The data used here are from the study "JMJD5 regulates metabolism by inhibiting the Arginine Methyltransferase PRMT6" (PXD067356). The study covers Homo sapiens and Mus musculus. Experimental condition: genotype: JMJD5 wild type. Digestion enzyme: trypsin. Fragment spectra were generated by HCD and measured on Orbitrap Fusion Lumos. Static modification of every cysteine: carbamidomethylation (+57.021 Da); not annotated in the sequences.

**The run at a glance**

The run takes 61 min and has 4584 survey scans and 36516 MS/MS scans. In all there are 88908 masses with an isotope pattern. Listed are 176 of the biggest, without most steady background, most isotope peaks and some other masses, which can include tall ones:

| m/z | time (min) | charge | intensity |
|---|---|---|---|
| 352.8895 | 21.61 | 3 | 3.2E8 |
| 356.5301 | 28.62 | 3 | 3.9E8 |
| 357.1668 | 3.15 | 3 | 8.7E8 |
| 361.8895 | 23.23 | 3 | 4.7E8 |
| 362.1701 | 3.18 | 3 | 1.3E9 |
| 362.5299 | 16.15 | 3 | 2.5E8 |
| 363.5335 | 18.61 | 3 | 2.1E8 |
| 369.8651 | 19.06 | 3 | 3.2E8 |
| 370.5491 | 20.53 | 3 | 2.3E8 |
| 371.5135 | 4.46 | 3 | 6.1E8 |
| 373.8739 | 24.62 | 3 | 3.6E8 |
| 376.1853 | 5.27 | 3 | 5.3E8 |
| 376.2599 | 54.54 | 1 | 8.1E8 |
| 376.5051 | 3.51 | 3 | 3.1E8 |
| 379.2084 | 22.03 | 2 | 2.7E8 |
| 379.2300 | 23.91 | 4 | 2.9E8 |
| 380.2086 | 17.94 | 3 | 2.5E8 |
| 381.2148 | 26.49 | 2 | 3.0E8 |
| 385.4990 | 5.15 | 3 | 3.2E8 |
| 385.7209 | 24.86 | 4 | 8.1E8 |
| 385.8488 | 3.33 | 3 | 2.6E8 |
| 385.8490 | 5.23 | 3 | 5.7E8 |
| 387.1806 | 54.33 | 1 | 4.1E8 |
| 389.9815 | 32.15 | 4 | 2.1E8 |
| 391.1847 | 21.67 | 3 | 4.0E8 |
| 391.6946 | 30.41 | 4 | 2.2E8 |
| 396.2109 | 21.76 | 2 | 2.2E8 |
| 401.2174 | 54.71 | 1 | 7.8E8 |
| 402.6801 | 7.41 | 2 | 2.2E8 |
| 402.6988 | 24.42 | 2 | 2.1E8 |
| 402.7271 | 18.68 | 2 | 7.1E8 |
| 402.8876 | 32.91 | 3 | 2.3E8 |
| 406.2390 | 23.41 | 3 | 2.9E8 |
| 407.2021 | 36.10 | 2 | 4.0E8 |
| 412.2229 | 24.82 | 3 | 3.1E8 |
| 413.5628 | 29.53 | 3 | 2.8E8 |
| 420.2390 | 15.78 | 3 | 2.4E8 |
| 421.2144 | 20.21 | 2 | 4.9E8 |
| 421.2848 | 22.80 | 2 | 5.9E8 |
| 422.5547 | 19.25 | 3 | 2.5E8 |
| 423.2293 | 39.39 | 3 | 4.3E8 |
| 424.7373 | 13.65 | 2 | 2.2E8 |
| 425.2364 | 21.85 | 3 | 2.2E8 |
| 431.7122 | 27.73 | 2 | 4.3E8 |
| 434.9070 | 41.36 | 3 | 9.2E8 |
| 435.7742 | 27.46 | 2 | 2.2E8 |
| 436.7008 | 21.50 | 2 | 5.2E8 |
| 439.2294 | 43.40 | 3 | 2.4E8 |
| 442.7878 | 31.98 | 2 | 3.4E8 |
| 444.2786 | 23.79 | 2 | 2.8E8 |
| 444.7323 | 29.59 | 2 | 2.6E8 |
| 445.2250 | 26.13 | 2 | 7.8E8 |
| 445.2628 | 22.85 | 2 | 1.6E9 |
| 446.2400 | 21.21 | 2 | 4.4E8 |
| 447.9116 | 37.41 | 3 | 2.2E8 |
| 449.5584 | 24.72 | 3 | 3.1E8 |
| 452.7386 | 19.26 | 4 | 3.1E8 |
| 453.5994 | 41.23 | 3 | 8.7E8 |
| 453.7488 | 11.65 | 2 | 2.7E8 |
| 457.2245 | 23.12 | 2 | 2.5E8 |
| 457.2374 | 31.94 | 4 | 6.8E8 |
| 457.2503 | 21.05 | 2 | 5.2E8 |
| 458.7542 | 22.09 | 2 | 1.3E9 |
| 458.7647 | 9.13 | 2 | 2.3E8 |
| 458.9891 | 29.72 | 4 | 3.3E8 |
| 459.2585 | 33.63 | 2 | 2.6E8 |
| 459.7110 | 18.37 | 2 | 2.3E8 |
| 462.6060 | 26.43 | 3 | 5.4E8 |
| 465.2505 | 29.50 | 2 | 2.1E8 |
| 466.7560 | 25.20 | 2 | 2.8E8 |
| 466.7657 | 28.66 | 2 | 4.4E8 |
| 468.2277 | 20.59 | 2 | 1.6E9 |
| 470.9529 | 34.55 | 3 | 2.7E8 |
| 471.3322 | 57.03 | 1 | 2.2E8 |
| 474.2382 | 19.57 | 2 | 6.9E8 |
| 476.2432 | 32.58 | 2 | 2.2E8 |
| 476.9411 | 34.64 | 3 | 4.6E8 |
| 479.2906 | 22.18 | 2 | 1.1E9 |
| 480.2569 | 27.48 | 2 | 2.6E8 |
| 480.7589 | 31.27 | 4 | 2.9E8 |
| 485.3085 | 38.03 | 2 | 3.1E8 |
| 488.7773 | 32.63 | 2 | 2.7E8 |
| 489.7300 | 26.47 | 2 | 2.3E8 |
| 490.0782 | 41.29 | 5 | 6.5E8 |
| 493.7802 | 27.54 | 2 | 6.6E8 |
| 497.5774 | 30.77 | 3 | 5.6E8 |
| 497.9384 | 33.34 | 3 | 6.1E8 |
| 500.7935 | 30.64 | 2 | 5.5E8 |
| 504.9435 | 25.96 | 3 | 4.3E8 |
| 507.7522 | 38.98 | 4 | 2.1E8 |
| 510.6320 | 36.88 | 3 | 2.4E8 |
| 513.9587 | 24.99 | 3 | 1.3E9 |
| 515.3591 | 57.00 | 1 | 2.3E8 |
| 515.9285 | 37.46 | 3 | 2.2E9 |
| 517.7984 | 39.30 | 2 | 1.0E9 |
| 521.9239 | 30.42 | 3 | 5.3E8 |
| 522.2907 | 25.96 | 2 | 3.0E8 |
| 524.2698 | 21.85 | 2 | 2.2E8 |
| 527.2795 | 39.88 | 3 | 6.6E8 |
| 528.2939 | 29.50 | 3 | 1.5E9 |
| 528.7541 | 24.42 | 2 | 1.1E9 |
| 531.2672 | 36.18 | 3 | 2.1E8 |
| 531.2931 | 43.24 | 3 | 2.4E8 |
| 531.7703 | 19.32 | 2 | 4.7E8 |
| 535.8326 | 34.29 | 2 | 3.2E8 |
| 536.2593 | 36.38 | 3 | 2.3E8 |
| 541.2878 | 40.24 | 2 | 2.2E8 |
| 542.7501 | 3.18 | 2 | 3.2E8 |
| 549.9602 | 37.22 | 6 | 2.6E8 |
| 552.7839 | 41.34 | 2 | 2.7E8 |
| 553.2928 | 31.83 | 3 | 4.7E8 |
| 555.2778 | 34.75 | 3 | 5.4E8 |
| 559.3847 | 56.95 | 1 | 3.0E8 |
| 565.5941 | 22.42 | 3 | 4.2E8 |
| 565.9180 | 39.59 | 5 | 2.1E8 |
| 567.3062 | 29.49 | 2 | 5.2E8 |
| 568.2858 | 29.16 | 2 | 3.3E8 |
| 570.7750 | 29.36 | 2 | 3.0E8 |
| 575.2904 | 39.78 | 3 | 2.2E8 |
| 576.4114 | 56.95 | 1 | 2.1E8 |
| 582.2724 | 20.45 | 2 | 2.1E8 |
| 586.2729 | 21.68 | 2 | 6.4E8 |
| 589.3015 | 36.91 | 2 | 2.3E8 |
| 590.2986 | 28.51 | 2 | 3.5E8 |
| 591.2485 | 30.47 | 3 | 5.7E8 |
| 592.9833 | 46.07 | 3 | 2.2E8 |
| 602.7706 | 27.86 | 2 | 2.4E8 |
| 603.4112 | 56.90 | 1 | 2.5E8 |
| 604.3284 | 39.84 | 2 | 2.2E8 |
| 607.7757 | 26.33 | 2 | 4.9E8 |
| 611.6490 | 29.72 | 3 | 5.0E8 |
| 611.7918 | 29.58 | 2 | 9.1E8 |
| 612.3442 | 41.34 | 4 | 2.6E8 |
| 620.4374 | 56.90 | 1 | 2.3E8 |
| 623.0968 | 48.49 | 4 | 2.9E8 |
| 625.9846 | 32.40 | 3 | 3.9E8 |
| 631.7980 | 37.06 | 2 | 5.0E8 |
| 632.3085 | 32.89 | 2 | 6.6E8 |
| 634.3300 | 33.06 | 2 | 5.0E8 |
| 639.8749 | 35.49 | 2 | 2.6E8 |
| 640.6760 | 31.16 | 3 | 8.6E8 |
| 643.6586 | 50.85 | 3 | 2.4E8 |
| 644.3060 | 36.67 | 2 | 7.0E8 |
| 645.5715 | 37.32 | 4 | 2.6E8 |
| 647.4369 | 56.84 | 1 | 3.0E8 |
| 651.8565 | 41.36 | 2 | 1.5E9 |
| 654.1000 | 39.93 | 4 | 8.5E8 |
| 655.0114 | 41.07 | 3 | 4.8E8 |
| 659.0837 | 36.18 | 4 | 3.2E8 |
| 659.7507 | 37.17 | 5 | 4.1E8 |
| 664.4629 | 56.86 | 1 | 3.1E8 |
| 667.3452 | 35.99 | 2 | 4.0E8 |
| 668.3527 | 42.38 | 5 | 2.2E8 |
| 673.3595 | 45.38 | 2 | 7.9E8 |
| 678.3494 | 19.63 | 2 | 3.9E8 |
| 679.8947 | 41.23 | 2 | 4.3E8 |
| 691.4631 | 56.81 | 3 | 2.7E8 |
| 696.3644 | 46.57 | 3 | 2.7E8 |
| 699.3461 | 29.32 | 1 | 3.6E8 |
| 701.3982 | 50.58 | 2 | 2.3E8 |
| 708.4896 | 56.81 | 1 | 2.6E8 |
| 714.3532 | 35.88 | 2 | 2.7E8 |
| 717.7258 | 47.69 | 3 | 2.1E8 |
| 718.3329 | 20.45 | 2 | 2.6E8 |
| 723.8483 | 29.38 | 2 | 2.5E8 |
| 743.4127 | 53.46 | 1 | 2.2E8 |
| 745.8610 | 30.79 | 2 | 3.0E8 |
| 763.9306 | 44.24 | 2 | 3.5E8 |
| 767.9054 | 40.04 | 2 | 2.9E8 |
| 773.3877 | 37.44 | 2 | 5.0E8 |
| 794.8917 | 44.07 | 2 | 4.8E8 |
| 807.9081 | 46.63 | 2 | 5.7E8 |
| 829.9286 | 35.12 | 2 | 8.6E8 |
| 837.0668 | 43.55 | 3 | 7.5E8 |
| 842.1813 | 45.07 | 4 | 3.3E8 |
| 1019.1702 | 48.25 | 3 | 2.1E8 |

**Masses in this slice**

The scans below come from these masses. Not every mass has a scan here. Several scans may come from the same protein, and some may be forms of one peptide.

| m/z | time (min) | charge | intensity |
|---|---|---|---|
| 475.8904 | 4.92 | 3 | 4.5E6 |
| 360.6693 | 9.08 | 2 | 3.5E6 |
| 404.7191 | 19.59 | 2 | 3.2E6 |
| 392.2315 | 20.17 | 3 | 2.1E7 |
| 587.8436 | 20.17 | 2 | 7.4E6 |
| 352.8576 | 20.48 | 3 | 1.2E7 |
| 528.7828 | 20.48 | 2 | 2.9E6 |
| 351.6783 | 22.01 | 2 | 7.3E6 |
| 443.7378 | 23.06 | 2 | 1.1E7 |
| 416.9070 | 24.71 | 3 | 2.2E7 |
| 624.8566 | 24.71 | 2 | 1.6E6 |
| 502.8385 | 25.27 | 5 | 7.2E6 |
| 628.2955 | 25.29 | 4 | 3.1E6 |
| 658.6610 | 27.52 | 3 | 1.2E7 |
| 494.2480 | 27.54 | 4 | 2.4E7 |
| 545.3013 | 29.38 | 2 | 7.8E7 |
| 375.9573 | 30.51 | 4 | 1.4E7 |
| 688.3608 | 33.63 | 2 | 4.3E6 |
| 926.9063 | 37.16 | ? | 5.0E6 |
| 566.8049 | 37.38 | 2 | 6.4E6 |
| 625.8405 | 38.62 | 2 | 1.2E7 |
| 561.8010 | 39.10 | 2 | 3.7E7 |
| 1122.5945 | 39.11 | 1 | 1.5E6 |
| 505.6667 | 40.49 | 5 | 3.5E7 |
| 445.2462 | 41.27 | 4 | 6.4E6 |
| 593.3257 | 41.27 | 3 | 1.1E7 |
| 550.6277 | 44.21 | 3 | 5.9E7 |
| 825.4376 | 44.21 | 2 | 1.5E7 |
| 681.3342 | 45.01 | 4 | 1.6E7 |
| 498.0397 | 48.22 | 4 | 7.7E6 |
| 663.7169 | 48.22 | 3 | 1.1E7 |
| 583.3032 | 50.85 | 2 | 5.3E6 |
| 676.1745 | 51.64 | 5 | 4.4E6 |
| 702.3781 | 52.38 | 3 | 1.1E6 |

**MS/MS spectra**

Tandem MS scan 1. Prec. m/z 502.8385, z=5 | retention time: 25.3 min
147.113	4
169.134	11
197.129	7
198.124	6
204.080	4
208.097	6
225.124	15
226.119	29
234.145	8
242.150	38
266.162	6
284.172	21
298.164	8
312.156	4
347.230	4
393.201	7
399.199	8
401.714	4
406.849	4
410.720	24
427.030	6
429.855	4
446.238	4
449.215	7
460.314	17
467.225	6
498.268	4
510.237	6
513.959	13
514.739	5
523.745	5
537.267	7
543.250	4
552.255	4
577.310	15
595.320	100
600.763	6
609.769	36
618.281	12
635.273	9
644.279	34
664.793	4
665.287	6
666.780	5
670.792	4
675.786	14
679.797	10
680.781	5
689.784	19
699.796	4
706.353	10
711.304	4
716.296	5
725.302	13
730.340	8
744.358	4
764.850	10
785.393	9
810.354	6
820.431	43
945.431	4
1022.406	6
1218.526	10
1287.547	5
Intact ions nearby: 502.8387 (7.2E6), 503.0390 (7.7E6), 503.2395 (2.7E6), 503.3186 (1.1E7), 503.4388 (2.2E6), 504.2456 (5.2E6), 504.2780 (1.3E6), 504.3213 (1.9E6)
Peak identities: 595.320 y5+, 820.431 y7+, 242.150 b2+, 226.119 internal QP, 410.720 y7++, 284.172 y2+, 225.124 b2-NH3+, 577.310 y5-H2O+, 169.134 internal PV-CO, 706.353 y6-NH3+, 730.340 b14++, 399.199 y3+, 298.164 y5++, 197.129 internal PV, 449.215 internal PVDH, 537.267 internal PQPVD, 266.162 y2-H2O+, 810.354 b15++, 198.124 internal QP-CO, 312.156 internal PVD, 147.113 y1+, 498.268 y4+, 446.238 y8++, 401.714 y7-H2O++, 744.358 internal PVSWHH, 711.304 y14-NH3++
Best hit: IQPVSWHHSGGTGDCAPQPVDHK 90%

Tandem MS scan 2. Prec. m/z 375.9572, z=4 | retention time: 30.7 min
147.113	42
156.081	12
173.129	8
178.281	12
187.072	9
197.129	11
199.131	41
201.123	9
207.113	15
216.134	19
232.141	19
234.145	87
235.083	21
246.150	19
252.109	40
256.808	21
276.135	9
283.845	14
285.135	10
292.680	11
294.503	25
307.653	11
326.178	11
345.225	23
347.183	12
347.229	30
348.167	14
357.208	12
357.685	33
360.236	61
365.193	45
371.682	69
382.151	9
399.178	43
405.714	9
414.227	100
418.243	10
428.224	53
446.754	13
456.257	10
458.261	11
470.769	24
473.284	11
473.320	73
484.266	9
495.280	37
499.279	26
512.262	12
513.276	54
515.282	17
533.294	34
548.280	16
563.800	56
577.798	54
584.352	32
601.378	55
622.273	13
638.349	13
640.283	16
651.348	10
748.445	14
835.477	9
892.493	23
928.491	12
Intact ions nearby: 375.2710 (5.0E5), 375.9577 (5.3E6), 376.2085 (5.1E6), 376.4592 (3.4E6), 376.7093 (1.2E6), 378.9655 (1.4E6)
Peak identities: 473.320 y4+, 360.236 y3+, 601.378 y5+, 365.193 b3+, 399.178 internal NHF, 147.113 y1+, 495.280 y9++, 584.352 y5-NH3+, 892.493 y8+, 348.167 b3-NH3+, 748.445 y6+, 446.754 y8++, 512.262 b4+, 347.183 b3-H2O+, 292.680 y5-NH3++, 418.243 y7++, 484.266 a4+, 835.477 y7+
Best hit: LNHFPGSFQIGRK 99%

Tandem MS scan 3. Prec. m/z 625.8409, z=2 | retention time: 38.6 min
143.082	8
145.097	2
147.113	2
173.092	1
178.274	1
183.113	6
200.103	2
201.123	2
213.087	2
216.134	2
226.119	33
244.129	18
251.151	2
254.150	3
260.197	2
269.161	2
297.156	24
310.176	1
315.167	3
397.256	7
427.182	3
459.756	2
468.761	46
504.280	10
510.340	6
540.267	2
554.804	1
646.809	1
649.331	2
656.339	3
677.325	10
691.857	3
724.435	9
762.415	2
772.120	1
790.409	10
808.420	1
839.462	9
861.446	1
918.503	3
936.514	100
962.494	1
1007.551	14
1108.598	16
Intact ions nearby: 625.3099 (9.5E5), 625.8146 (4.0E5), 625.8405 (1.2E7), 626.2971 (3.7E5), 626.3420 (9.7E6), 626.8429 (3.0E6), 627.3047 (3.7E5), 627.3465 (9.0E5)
Peak identities: 936.514 y8+, 468.761 y8++, 226.119 b2-H2O+, 297.156 b3-H2O+, 244.129 b2+, 1108.598 y10+, 1007.551 y9+, 677.325 internal PDVDLH, 504.280 y9++, 839.462 y7+, 724.435 y6+, 143.082 b1+, 397.256 y3+, 510.340 y4+, 315.167 b3+, 918.503 y8-H2O+, 427.182 internal PDVD, 213.087 internal PD, 147.113 y1+, 260.197 y2+, 251.151 internal LH, 459.756 y8-H2O++, 145.097 internal TA-CO, 216.134 a2+, 540.267 internal PDVDL, 173.092 internal TA, 554.804 y10++
Best hit: (carb)-VTAPDVDLHLK 80%

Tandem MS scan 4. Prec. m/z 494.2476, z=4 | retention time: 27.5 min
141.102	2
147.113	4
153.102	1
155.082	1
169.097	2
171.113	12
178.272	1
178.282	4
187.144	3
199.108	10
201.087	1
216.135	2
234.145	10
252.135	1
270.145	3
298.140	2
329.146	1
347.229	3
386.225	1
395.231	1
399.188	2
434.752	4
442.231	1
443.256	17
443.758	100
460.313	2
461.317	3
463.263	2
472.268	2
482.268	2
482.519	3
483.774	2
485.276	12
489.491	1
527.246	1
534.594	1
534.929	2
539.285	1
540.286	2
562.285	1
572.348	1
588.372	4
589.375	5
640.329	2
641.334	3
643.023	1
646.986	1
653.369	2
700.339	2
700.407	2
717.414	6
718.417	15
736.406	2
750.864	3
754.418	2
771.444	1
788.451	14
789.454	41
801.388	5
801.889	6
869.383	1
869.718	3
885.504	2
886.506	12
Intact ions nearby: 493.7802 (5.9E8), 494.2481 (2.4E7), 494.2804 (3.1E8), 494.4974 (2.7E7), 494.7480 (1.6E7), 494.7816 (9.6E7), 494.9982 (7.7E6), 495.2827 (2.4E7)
Peak identities: 801.889 y13++ M+1, 801.388 y13++, 147.113 y1+, 750.864 y12++, 700.339 y11++, 534.929 y13+++ M+1, 534.594 y13+++, 562.285 y9++
Best hit: TGTITTFEHAHNMRVMK 90%
Probably mixed in: TPAEQLLSK/2 at m/z 493.78, with 199.108 b2+, 234.145 y2+, 270.145 b3+, 347.229 y3+, 399.188 b4+, 460.313 y4+, 527.246 b5+, 588.372 y5+, 640.329 b6+, 717.414 y6+, 788.451 y7+, 885.504 y8+

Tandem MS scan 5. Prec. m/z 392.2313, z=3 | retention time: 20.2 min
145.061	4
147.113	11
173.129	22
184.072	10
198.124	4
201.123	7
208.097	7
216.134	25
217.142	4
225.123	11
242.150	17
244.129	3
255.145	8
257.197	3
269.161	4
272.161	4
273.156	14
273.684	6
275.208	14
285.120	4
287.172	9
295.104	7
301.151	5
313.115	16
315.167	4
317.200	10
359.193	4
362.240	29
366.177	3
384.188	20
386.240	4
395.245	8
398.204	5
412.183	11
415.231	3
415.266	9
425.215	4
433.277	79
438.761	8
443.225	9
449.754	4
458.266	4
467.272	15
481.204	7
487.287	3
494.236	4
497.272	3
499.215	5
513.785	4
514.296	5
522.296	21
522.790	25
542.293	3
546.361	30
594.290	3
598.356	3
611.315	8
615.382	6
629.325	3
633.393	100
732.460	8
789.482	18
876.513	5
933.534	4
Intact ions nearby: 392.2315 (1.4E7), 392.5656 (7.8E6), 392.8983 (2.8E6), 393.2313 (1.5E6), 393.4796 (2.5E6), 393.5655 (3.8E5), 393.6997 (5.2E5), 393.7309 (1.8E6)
Peak identities: 633.393 y6+, 433.277 y4+, 546.361 y5+, 362.240 y3+, 216.134 internal SK, 522.790 y11-NH3++, 173.129 internal SL-CO, 522.296 y11-H2O++, 789.482 y8+, 242.150 b2+, 467.272 y10++, 275.208 y2+, 147.113 y1+, 225.123 b2-NH3+, 317.200 y6++, 415.266 y4-H2O+, 443.225 b5+, 287.172 internal ASK, 395.245 y8++, 732.460 y7+, 611.315 b7-H2O+, 438.761 y9++, 201.123 internal SL, 615.382 y6-H2O+, 273.684 y5++, 876.513 y9+, 301.151 internal GSGV, 514.296 a6+, 272.161 internal SLA, 933.534 y10+, 269.161 internal ASK-H2O, 198.124 internal SK-H2O, 217.142 y4++, 425.215 b5-H2O+, 458.266 y10-H2O++, 359.193 internal SLAS, 145.061 internal GS, 386.240 y8-H2O++, 542.293 b6+, 244.129 internal SGV, 629.325 b7+, 257.197 y2-H2O+, 415.231 a5+
Best hit: LQGSGVSLASKK 99%

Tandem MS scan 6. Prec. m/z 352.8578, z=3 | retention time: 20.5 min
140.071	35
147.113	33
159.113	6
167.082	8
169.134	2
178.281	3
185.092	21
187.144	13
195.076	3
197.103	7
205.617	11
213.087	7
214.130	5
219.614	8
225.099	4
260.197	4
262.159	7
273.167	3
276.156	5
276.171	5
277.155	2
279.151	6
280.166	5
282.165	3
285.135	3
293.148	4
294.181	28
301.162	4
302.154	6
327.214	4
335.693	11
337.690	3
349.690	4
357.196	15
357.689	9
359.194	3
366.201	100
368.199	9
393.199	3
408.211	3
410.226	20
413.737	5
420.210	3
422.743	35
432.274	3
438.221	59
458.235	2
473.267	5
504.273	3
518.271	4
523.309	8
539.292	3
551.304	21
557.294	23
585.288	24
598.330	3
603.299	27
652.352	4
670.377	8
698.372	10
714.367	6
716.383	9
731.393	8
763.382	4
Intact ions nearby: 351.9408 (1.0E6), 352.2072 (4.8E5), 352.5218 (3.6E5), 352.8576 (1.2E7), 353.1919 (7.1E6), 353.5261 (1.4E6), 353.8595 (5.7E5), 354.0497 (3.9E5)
Peak identities: 366.201 y6++, 438.221 internal GRSH, 422.743 y7++, 147.113 y1+, 294.181 y2+, 185.092 a2+, 357.196 y6-H2O++, 357.689 y6-NH3++, 731.393 y6+, 197.103 internal SH-CO, 213.087 b2+, 714.367 y6-NH3+, 276.171 y2-H2O+, 473.267 y8++, 413.737 y7-H2O++, 214.130 internal GR, 518.271 y4+, 763.382 b7+, 301.162 internal GRS, 225.099 internal SH, 327.214 internal IGR, 282.165 y7+++, 539.292 b5+, 285.135 internal HF, 195.076 b2-H2O+, 337.690 y5++, 277.155 y2-NH3+
Best hit: (pyro)-QTIGRSHFK 99%

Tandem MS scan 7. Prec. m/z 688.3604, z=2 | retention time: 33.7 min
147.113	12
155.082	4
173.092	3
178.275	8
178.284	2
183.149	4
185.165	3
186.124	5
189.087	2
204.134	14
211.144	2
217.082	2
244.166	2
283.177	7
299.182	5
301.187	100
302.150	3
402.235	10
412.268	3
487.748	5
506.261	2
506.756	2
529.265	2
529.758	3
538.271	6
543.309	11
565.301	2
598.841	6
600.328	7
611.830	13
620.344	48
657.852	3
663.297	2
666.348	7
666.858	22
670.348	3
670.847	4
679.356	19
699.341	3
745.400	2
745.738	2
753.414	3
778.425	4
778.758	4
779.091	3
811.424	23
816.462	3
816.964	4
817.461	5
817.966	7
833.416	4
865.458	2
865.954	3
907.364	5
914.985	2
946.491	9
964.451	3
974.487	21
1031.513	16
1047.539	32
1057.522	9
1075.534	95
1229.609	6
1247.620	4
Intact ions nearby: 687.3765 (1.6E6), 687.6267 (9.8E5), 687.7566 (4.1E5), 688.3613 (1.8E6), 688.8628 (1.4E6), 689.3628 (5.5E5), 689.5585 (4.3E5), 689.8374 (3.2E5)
Peak identities: 301.187 y3+, 1075.534 b9+, 1047.539 a9+, 811.424 b7+, 974.487 b8+, 679.356 parent-H2O++, 204.134 y2+, 147.113 y1+, 543.309 b4+, 402.235 y4+, 1057.522 b9-H2O+, 946.491 a8+, 283.177 y3-H2O+, 600.328 b5+, 538.271 b9++, 1229.609 b11+, 186.124 y2-H2O+, 299.182 b2+, 487.748 b8++, 155.082 internal GP, 833.416 y8+, 964.451 y9+, 412.268 b3+, 529.758 b9-NH3++, 529.265 b9-H2O++, 565.301 y5+
Best hit: (carb)-VRIMGPNYTPGK 75%

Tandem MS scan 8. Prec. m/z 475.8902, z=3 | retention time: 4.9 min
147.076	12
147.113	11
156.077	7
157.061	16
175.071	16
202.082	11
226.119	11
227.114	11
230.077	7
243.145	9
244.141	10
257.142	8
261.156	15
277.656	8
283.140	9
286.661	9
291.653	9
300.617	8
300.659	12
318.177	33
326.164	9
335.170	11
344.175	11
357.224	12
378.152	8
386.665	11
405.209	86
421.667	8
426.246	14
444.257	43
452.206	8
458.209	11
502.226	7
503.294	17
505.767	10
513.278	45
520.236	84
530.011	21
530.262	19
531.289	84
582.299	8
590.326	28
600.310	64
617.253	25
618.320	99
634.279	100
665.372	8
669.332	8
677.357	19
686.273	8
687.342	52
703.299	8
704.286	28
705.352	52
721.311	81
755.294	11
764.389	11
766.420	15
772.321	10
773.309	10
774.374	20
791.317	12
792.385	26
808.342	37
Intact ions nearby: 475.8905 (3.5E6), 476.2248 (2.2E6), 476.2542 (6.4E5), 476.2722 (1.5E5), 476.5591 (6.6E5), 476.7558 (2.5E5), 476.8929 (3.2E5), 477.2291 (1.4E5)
Peak identities: 634.279 y6+, 618.320 b6+, 405.209 y4+, 531.289 b5+, 520.236 y5+, 721.311 y7+, 600.310 b6-H2O+, 687.342 b7-H2O+, 705.352 b7+, 513.278 b5-H2O+, 444.257 b4+, 808.342 y8+, 318.177 y3+, 704.286 y7-NH3+, 590.326 a6+, 792.385 b8+, 617.253 y6-NH3+, 774.374 b8-H2O+, 677.357 a7+, 503.294 a5+, 175.071 internal SS, 157.061 internal SS-H2O, 261.156 y2+, 426.246 b4-H2O+, 357.224 b3+, 791.317 y8-NH3+, 147.076 internal SS-CO, 300.659 b6-H2O++, 147.113 y1+, 764.389 a8+, 202.082 internal SN, 227.114 b2-NH3+, 344.175 b7-H2O++, 244.141 b2+, 243.145 y2-H2O+, 703.299 y7-H2O+, 257.142 b5-H2O++, 230.077 internal ND, 502.226 y5-H2O+
Best hit: SRLSSSSSNDSGNK 99%

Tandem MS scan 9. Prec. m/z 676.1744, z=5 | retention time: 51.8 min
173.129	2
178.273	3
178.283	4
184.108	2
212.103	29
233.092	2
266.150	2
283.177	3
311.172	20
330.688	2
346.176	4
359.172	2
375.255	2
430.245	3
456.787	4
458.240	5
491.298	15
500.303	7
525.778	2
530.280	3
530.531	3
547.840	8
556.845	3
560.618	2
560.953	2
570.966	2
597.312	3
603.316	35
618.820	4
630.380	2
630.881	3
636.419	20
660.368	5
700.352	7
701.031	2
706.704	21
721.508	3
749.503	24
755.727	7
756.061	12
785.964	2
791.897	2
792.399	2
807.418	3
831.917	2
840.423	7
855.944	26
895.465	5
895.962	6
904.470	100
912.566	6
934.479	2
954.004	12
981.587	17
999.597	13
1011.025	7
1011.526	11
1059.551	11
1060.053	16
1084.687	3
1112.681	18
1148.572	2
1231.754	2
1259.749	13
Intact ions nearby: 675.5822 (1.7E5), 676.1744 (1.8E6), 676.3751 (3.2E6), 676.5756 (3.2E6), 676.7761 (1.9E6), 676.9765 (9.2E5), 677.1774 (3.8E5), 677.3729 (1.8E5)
Peak identities: 904.470 y15++, 603.316 y15+++, 212.103 internal PN, 855.944 y14++, 749.503 b7+, 706.704 y18+++, 311.172 y7+++, 636.419 b6+, 1112.681 b10+, 981.587 b9-H2O+, 1060.053 y18++ M+1, 491.298 b9-H2O++, 999.597 b9+, 1259.749 b11+, 954.004 y16++, 756.061 y19+++ M+1, 1059.551 y18++, 1011.526 y17++ M+1, 547.840 b10-H2O++, 500.303 b9++, 1011.025 y17++, 755.727 y19+++, 700.352 y11++, 912.566 b8+, 895.962 y15-NH3++, 895.465 y15-H2O++, 660.368 y5+, 458.240 internal FPNV, 456.787 b8++, 618.820 y10++, 1084.687 a10+, 807.418 y13++, 630.881 b11++ M+1, 556.845 b10++, 721.508 a7+, 375.255 b7++, 330.688 y5++, 359.172 internal FPN, 1231.754 a11+, 630.380 b11++, 184.108 internal PN-CO, 570.966 y14+++
Best hit: VVRPALIYSLFPNVPPTIYFGTRDERVEK 99%

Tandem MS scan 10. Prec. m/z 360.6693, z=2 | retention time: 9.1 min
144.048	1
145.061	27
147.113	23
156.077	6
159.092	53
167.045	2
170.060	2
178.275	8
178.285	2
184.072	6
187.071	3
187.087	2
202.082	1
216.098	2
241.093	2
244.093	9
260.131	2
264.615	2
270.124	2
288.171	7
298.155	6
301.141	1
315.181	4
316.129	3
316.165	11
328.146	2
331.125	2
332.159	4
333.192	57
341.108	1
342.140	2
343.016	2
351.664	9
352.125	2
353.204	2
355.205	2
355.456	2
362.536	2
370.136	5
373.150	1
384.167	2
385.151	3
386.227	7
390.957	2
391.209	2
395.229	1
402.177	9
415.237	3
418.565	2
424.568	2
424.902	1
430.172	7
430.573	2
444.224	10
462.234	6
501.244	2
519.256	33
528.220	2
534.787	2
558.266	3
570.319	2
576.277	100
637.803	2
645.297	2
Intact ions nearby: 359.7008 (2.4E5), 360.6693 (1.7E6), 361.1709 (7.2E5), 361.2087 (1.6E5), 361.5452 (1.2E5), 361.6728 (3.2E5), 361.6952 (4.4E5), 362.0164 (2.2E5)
Peak identities: 576.277 y5+, 333.192 y2+, 159.092 W immonium, 519.256 y4+, 145.061 b2+, 147.113 y1+, 316.165 y2-NH3+, 444.224 y3-H2O+, 244.093 internal GGE, 351.664 parent-H2O++, 430.172 internal GGEW, 184.072 b3-H2O+, 462.234 y3+, 370.136 b5-H2O+, 332.159 y6++, 315.181 y2-H2O+, 187.071 internal GE, 558.266 y5-H2O+, 316.129 internal EW, 645.297 y6-H2O+, 501.244 y4-H2O+, 331.125 internal SGGE, 260.131 y4++, 241.093 b4-H2O+, 202.082 b3+, 373.150 internal GEW
Best hit: GSGGEWK 99%

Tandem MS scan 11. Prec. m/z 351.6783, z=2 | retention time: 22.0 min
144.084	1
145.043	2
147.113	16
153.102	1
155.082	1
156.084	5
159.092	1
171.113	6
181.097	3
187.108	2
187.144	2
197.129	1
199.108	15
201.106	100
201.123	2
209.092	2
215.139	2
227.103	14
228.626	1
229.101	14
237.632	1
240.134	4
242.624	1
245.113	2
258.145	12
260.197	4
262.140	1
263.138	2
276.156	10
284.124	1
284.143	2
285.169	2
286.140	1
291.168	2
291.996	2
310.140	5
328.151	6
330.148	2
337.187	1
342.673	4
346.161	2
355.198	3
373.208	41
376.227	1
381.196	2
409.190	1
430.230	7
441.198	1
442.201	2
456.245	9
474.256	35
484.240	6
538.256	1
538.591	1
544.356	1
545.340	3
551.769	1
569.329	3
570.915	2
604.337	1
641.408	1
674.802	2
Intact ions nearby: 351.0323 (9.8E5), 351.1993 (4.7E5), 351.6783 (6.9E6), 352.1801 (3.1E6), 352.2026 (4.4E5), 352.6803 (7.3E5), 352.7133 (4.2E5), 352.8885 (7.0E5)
Peak identities: no ion series assigned
Best hit: not identified

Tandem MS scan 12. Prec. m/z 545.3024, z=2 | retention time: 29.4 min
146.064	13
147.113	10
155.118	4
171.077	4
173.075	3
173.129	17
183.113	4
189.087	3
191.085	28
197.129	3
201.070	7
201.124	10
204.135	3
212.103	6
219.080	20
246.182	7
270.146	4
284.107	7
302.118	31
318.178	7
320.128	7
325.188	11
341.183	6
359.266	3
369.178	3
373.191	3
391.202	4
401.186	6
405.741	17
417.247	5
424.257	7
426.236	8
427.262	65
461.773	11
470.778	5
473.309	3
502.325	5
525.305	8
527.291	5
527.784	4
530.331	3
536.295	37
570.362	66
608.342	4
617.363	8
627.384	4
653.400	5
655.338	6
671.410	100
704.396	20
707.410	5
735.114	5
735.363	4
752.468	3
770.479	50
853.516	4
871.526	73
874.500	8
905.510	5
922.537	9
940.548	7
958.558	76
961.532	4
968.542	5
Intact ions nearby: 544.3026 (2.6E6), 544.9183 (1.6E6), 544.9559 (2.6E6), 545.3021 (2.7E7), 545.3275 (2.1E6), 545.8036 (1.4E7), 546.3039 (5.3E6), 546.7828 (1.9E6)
Peak identities: 671.410 y6+, 958.558 y9+, 871.526 y8+, 570.362 y5+, 427.262 y8-H2O++, 770.479 y7+, 536.295 parent-H2O++, 302.118 b3-H2O+, 191.085 a2+, 219.080 b2+, 173.129 internal TV-CO, 325.188 internal PNI, 147.113 y1+, 201.124 internal TV, 426.236 internal TPNI, 940.548 y9-H2O+, 320.128 b3+, 424.257 internal PNIV, 246.182 y2+, 201.070 b2-H2O+, 401.186 b4-H2O+, 212.103 internal PN, 653.400 y6-H2O+, 470.778 y9-H2O++, 183.113 internal TV-H2O, 853.516 y8-H2O+, 171.077 internal ST-H2O, 473.309 y4+, 359.266 y3+, 189.087 internal ST, 752.468 y7-H2O+
Best hit: MSTVTPNIVK 99%

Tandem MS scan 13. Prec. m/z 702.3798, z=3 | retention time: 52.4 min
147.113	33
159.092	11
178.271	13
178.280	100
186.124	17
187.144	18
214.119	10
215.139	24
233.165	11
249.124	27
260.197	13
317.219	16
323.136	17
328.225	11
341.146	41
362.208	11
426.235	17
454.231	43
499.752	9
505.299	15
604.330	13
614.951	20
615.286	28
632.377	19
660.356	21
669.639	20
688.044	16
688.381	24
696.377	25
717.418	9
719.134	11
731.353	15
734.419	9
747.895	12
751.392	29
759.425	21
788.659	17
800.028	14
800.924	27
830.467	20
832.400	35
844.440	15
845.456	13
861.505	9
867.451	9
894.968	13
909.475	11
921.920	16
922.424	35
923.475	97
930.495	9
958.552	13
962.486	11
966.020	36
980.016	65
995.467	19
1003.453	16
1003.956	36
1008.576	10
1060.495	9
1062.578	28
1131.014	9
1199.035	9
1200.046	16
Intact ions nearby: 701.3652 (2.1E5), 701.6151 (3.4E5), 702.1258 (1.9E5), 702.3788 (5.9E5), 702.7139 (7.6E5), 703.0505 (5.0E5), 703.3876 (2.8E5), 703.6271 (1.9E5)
Peak identities: 923.475 b17++, 980.016 b18++, 147.113 y1+, 751.392 b13++, 800.924 b14++, 696.377 parent-H2O+++, 632.377 y12++, 317.219 y3+, 844.440 b15++, 505.299 y5+, 260.197 y2+, 894.968 b16++, 1008.576 y10+, 499.752 b8++, 861.505 y9+, 734.419 y14++
Best hit: (carb)-GRFYAFGRVFSGLVSTGLK 25%

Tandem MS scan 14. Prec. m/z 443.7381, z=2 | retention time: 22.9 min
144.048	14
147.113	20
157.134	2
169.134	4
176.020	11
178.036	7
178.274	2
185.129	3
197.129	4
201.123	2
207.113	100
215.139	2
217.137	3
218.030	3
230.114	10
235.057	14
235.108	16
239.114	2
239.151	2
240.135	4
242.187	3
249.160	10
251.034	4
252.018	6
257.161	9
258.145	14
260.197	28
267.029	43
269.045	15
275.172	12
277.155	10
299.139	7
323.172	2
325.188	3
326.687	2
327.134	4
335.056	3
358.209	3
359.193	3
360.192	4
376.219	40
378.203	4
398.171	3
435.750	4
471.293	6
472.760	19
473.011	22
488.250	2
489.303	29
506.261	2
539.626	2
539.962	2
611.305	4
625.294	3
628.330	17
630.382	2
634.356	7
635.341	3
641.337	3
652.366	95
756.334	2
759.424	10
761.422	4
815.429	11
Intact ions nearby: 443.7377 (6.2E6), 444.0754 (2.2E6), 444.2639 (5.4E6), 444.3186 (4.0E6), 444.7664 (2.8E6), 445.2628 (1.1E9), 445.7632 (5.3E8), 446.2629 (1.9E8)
Peak identities: 207.113 a2+, 652.366 y5+, 376.219 y3+, 489.303 y4+, 147.113 y1+, 235.108 b2+, 258.145 y2-NH3+, 275.172 y2+, 815.429 y6+, 277.155 internal YL, 230.114 internal TQ, 249.160 internal YL-CO, 257.161 y2-H2O+, 299.139 internal YY-CO, 634.356 y5-H2O+, 471.293 y4-H2O+, 378.203 internal YLT, 360.192 internal YLT-H2O, 197.129 internal LT-H2O, 327.134 internal YY, 358.209 y3-H2O+, 635.341 y5-NH3+, 398.171 b3+, 359.193 y3-NH3+, 215.139 internal LT, 326.687 y5++, 506.261 internal YLTQ
Best hit: AYYLTQK 99%

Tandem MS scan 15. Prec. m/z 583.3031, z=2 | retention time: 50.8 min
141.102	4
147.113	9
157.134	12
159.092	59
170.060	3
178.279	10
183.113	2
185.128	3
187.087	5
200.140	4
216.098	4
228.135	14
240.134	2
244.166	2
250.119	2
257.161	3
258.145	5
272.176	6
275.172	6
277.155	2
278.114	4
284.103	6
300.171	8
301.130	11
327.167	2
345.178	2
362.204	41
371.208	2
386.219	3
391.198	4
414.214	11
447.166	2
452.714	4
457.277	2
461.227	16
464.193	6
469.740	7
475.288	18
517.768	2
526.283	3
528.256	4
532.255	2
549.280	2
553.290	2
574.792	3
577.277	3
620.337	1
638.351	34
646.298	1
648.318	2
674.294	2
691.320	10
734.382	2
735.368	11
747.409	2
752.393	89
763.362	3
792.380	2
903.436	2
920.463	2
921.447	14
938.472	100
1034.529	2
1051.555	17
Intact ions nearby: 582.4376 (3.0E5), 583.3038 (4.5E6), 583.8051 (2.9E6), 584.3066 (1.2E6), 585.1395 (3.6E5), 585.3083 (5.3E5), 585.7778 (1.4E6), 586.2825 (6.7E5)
Peak identities: 938.472 y7+, 752.393 y6+, 159.092 W immonium, 362.204 y3+, 638.351 y5+, 475.288 y4+, 1051.555 y8+, 461.227 y7-NH3++, 228.135 b2+, 921.447 y7-NH3+, 301.130 internal WN, 735.368 y6-NH3+, 414.214 b3+, 691.320 b5+, 147.113 y1+, 300.171 internal LW, 469.740 y7++, 275.172 y2+, 464.193 internal WNY, 272.176 internal LW-CO, 258.145 y2-NH3+, 391.198 internal NYL, 216.098 internal SQ, 528.256 b4+, 200.140 a2+, 278.114 internal NY, 526.283 y8++, 257.161 y2-H2O+, 574.792 parent-NH3++, 577.277 internal LWNY, 386.219 a3+, 674.294 b5-NH3+, 1034.529 y8-NH3+, 734.382 y6-H2O+, 920.463 y7-H2O+, 250.119 internal NY-CO, 345.178 y3-NH3+, 277.155 internal YL, 457.277 y4-H2O+, 517.768 y8-NH3++, 620.337 y5-H2O+
Best hit: (carb)-ALWNYLSQK 85%

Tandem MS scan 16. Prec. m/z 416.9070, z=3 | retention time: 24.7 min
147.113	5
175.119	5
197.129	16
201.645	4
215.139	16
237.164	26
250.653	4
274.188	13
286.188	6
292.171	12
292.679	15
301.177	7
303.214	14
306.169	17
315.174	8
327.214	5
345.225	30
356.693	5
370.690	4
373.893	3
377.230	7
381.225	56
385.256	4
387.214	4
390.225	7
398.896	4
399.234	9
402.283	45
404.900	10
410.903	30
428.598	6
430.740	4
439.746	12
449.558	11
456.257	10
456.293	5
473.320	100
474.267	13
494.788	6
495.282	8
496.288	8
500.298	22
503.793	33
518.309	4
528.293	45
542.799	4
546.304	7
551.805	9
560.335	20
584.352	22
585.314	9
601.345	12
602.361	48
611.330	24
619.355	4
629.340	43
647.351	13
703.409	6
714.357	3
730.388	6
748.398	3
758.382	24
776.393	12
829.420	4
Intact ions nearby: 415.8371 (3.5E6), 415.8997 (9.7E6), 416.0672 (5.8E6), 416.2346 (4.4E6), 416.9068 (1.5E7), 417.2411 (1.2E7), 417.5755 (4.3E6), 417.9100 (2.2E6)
Peak identities: 473.320 y4+, 381.225 b3-H2O+, 602.361 y5+, 402.283 y3+, 528.293 b4-H2O+, 629.340 b5-H2O+, 503.793 y8++, 410.903 parent-H2O+++, 237.164 y4++, 758.382 b6-H2O+, 584.352 y5-H2O+, 560.335 y9++, 215.139 a2+, 292.679 y5-H2O++, 303.214 y2+, 647.351 b5+, 776.393 b6+, 456.257 internal EAVR, 399.234 b3+, 551.805 b9++, 495.282 y8-NH3++, 315.174 b5-H2O++, 546.304 b4+, 703.409 y6+, 494.788 y8-H2O++, 286.188 y2-NH3+, 456.293 y4-NH3+, 147.113 y1+, 327.214 internal AVR, 829.420 b7-H2O+, 518.309 a4+, 619.355 a5+, 542.799 b9-H2O++, 201.645 y3++, 385.256 y3-NH3+, 748.398 a6+, 373.893 y9+++
Best hit: EIRFTEAVRK 99%

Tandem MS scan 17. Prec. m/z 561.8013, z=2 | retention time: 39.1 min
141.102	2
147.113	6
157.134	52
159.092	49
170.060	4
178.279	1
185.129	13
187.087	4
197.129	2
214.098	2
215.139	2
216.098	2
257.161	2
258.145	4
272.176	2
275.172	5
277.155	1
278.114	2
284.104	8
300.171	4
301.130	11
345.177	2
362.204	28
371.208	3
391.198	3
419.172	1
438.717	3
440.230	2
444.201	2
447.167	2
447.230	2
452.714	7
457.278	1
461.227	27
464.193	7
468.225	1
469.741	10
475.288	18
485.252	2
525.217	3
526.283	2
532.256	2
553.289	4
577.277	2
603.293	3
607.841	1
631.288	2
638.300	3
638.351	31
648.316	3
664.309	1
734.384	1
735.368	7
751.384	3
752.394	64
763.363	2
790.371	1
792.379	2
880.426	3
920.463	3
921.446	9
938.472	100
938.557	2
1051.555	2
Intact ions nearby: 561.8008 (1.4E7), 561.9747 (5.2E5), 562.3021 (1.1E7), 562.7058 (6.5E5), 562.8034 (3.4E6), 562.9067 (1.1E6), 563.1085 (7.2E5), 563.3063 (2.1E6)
Against scan 15, the neutral mass is about 43.00 Da lighter. Shared peaks include that scan's y3+, y4+, y5+, y6+, y7+, y7++, y8+ and y8++. Shifted by that mass: that scan's b2+ to 185.129, b3+ to 371.208, b4+ to 485.252, b5+ to 648.316.
Peak identities: 938.472 y7+, 752.394 y6+, 157.134 a2+, 159.092 W immonium, 638.351 y5+, 362.204 y3+, 461.227 y7-NH3++, 475.288 y4+, 185.129 b2+, 301.130 internal WN, 469.741 y7++, 921.446 y7-NH3+, 735.368 y6-NH3+, 464.193 internal WNY, 147.113 y1+, 275.172 y2+, 258.145 y2-NH3+, 300.171 internal LW, 553.289 parent-NH3++, 391.198 internal NYL, 371.208 b3+, 648.316 b5+, 920.463 y7-H2O+, 272.176 internal LW-CO, 278.114 internal NY, 1051.555 y8+, 257.161 y2-H2O+, 577.277 internal LWNY, 485.252 b4+, 526.283 y8++, 216.098 internal SQ, 631.288 b5-NH3+, 345.177 y3-NH3+, 468.225 b4-NH3+, 457.278 y4-H2O+, 277.155 internal YL, 734.384 y6-H2O+
Best hit: ALWNYLSQK 99%
Probably mixed in: ELELLCSMK/2 at m/z 561.78, with 525.217 y4+, 638.300 y5+, 751.384 y6+, 880.426 y7+

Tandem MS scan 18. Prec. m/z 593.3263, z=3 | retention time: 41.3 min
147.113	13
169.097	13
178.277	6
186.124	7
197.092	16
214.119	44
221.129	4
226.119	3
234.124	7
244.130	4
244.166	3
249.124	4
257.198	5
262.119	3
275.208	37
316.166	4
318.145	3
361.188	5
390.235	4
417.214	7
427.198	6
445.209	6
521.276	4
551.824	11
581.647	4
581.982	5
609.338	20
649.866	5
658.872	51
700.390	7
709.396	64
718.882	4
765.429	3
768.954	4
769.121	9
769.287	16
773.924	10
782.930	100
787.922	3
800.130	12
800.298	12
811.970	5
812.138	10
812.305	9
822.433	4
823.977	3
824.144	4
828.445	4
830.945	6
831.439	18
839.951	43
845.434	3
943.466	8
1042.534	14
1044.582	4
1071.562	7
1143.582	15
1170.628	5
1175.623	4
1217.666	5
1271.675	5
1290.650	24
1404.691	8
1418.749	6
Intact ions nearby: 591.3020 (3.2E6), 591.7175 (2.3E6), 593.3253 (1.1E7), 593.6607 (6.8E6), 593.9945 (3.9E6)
Peak identities: 782.930 y13++, 709.396 y12++, 658.872 y11++, 214.119 b2+, 839.951 y14++, 275.208 y2+, 609.338 y10++, 831.439 y14-NH3++, 197.092 b2-NH3+, 147.113 y1+, 551.824 y9++, 773.924 y13-H2O++, 234.124 internal NF-CO, 700.390 y12-H2O++, 186.124 a2+, 830.945 y14-H2O++, 445.209 b4-NH3+, 361.188 b3+, 257.198 y2-H2O+, 649.866 y11-H2O++, 1217.666 y10+, 244.130 internal DK, 249.124 internal FT, 521.276 y4+, 390.235 y3+, 221.129 internal FT-CO, 262.119 internal NF
Best hit: VNFTVDQIRAIMDKK 99%

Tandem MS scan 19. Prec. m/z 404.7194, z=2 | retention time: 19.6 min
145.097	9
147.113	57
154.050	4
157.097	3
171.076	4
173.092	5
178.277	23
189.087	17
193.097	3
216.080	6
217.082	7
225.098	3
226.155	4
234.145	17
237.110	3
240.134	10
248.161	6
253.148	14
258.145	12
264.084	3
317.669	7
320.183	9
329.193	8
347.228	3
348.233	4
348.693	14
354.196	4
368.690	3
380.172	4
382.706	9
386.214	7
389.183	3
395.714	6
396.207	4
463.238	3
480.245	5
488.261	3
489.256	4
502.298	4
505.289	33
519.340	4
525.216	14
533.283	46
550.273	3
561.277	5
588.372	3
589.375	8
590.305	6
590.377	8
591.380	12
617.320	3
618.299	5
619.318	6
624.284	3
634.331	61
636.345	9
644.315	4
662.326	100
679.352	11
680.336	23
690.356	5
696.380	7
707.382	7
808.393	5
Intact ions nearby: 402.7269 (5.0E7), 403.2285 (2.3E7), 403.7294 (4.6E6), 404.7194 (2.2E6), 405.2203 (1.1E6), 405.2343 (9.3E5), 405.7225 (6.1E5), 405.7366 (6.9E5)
Peak identities: 662.326 b6+, 634.331 a6+, 147.113 y1+, 533.283 b5+, 505.289 a5+, 258.145 y2-H2O+, 145.097 a2+, 636.345 y5+, 329.193 b3+, 386.214 b4+, 707.382 y6+, 619.318 y5-NH3+, 395.714 parent-H2O++, 690.356 y6-NH3+, 173.092 b2+, 480.245 y4+, 644.315 b6-H2O+, 354.196 y6++, 396.207 parent-NH3++
Best hit: TARGFEK 99%

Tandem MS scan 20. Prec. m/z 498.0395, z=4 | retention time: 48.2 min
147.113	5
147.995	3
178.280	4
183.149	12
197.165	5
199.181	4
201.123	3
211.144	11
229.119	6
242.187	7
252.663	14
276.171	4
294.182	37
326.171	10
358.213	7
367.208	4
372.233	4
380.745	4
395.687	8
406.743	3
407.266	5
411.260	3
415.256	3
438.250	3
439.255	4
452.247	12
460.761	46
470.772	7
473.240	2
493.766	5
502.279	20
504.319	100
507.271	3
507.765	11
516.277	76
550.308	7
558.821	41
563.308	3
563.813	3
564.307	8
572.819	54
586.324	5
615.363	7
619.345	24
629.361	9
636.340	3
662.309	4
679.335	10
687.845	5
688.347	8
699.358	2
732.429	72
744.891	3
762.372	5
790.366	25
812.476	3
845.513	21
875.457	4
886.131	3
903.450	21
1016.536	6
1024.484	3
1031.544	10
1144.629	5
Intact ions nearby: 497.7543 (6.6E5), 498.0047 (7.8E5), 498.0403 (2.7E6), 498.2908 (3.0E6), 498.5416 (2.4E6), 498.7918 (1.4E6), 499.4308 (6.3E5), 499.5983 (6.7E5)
Peak identities: 504.319 y4+, 516.277 b8++, 732.429 y6+, 572.819 b9++, 294.182 y2+, 790.366 internal PRTFCQ, 619.345 y5+, 845.513 y7+, 502.279 internal PRTF, 252.663 y4++, 452.247 b7++, 183.149 internal LP-CO, 211.144 internal LP, 507.765 b8-NH3++, 326.171 internal LDP, 1031.544 b8+, 629.361 b10++, 564.307 b9-NH3++, 358.213 internal PIF, 242.187 b2+, 229.119 internal LD, 147.113 y1+, 407.266 y3+, 1144.629 b9+, 276.171 y2-H2O+, 439.255 internal ILDP, 372.233 b6++, 662.309 internal PRTFC, 507.271 b8-H2O++, 563.813 b9-H2O++, 201.123 internal LD-CO, 473.240 internal DPIF
Best hit: KLPRTFCQLILDPIFK 99%

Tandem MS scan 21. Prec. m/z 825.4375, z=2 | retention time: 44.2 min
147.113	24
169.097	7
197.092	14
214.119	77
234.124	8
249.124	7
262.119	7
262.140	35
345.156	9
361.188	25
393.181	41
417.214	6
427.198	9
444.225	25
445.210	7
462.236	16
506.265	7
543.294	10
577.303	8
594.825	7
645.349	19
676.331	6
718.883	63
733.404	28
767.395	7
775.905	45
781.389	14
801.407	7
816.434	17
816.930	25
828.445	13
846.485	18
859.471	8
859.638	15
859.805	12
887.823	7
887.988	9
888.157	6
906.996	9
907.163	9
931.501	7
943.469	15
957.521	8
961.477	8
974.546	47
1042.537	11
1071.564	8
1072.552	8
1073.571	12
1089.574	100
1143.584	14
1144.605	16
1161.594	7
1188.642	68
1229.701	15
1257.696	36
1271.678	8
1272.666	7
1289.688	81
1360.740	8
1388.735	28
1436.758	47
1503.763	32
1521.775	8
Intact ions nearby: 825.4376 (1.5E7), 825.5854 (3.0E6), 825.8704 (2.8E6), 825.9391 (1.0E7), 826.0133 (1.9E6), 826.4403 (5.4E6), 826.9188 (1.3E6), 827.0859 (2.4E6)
Relative to scan 18, this peptide measures about 128.10 Da lighter. Recurring here: scan 18's b2+, b3+ and y1+. Moved by the same mass, divided by the ion's charge: scan 18's y3+ to 262.140 (y2+ here), y4+ to 393.181 (y3+ here), y10+ to 1089.574 (y9+ here), y11++ to 594.825 (y10++ here), y12++ to 645.349 (y11++ here).
Peak identities: 1089.574 y9+, 1289.688 y11+, 214.119 b2+, 1188.642 y10+, 718.883 y12++, 974.546 y8+, 1436.758 y12+, 775.905 y13++, 393.181 y3+, 1257.696 b11+, 262.140 y2+, 1503.763 b13+, 733.404 y6+, 1388.735 b12+, 361.188 b3+, 816.930 parent-NH3++, 444.225 b4-H2O+, 147.113 y1+, 645.349 y11++, 846.485 y7+, 816.434 parent-H2O++, 462.236 b4+, 1144.605 b10+, 1229.701 a11+, 197.092 b2-NH3+, 1073.571 b9+, 543.294 b5-H2O+, 1072.552 y9-NH3+, 1071.564 y9-H2O+, 577.303 y5+, 1271.678 y11-H2O+, 234.124 internal NF-CO, 1360.740 a12+, 957.521 y8-NH3+, 249.124 internal FT, 262.119 internal NF, 1272.666 y11-NH3+, 594.825 y10++, 767.395 y13-NH3++, 445.210 b4-NH3+, 506.265 y4+, 676.331 b6+
Best hit: VNFTVDQIRAIMDK 99%

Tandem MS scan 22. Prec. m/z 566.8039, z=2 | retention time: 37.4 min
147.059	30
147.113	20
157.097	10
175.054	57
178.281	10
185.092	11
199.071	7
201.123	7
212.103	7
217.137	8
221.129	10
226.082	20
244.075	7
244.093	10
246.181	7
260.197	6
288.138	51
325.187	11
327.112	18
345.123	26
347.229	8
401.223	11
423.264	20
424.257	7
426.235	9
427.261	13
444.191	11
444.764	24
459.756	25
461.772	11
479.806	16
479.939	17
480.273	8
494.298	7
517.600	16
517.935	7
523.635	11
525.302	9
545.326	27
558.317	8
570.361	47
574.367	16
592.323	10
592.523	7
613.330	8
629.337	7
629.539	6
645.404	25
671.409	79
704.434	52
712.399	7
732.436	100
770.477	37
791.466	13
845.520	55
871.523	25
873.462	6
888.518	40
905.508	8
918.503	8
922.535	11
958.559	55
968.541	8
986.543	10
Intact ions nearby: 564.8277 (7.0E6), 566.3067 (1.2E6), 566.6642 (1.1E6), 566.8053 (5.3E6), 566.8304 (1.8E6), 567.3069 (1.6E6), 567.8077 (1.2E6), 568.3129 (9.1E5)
Compared with scan 12, the neutral mass is about 43.00 Da heavier. The peaks in common include scan 12's y1+, y2+, y5+, y6+, y7+, y8+ and y9+.
Peak identities: 671.409 y6+, 175.054 b1+, 958.559 y9+, 570.361 y5+, 770.477 y7+, 147.059 a1+, 345.123 b3-H2O+, 871.523 y8+, 147.113 y1+, 427.261 y8-H2O++, 444.191 b4-H2O+, 325.187 internal PNI, 426.235 internal TPNI, 424.257 internal PNIV, 246.181 y2+, 244.075 b2-H2O+
Best hit: (carb)-MSTVTPNIVK 90%

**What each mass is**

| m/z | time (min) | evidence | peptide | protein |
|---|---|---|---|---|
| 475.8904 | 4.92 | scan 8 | SRLSSSSSNDSGNK | AHNAK |
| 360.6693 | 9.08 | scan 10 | GSGGEWK | AHNAK |
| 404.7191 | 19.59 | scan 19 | TARGFEK | TTLL4 |
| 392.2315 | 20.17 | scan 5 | LQGSGVSLASKK | AHNAK |
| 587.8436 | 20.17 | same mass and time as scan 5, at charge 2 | LQGSGVSLASKK | AHNAK |
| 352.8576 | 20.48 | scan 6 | (pyro)-QTIGRSHFK | TTLL4 |
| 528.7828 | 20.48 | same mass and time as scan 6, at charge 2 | (pyro)-QTIGRSHFK | TTLL4 |
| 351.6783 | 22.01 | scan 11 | unassigned | - |
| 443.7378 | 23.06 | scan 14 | AYYLTQK | TTLL4 |
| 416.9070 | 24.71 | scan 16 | EIRFTEAVRK | TTLL4 |
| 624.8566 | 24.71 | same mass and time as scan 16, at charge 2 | EIRFTEAVRK | TTLL4 |
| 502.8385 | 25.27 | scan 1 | IQPVSWHHSGGTGDCAPQPVDHK | TTLL4 |
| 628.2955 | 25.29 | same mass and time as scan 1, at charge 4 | IQPVSWHHSGGTGDCAPQPVDHK | TTLL4 |
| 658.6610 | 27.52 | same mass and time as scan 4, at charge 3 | TGTITTFEHAHNMRVMK | EEF2 |
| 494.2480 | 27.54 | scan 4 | TGTITTFEHAHNMRVMK | EEF2 |
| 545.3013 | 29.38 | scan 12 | MSTVTPNIVK | TTLL4 |
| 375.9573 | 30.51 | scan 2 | LNHFPGSFQIGRK | TTLL4 |
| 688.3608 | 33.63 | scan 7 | (carb)-VRIMGPNYTPGK (uncertain) | EEF2, if the peptide is right |
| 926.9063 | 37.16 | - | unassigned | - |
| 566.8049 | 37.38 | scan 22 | (carb)-MSTVTPNIVK | TTLL4 |
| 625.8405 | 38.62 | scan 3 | (carb)-VTAPDVDLHLK (uncertain) | AHNAK, if the peptide is right |
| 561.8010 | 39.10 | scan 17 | ALWNYLSQK | TTLL4 |
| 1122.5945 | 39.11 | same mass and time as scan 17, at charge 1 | ALWNYLSQK | TTLL4 |
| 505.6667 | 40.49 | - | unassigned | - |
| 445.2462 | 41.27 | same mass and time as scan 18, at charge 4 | VNFTVDQIRAIMDKK | EEF2 |
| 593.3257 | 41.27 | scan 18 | VNFTVDQIRAIMDKK | EEF2 |
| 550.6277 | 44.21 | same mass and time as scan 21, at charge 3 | VNFTVDQIRAIMDK | EEF2 |
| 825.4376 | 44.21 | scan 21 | VNFTVDQIRAIMDK | EEF2 |
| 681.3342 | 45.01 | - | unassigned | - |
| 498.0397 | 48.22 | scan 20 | KLPRTFCQLILDPIFK | EEF2 |
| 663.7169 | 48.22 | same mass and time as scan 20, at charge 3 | KLPRTFCQLILDPIFK | EEF2 |
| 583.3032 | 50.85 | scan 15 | (carb)-ALWNYLSQK | TTLL4 |
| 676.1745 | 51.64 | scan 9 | VVRPALIYSLFPNVPPTIYFGTRDERVEK | TTLL4 |
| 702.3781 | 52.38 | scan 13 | (carb)-GRFYAFGRVFSGLVSTGLK (only a guess) | EEF2, if the peptide is right |

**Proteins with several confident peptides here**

- Scans 1, 2, 6, 9, 12, 14, 15, 16, 17, 19 and 22: 9 peptides of Tubulin monoglutamylase TTLL4 (TTLL4, Q14679). These scans cover residues 247-269, 333-342, 344-350, 570-598, 611-629, 659-671, 838-846 and 982-988 of its 1199 residues.
- Scans 4, 18, 20 and 21: 4 peptides of Elongation factor 2 (EEF2, P13639). These scans cover residues 2-16, 284-299 and 482-498 of its 858 residues. Scans 7 and 13 may belong here too.
- Scans 5, 8 and 10: 3 peptides of Neuroblast differentiation-associated protein AHNAK (AHNAK, Q09666). These scans cover residues 5592-5598 and 5848-5873 of its 5890 residues. Scan 3 may belong here too.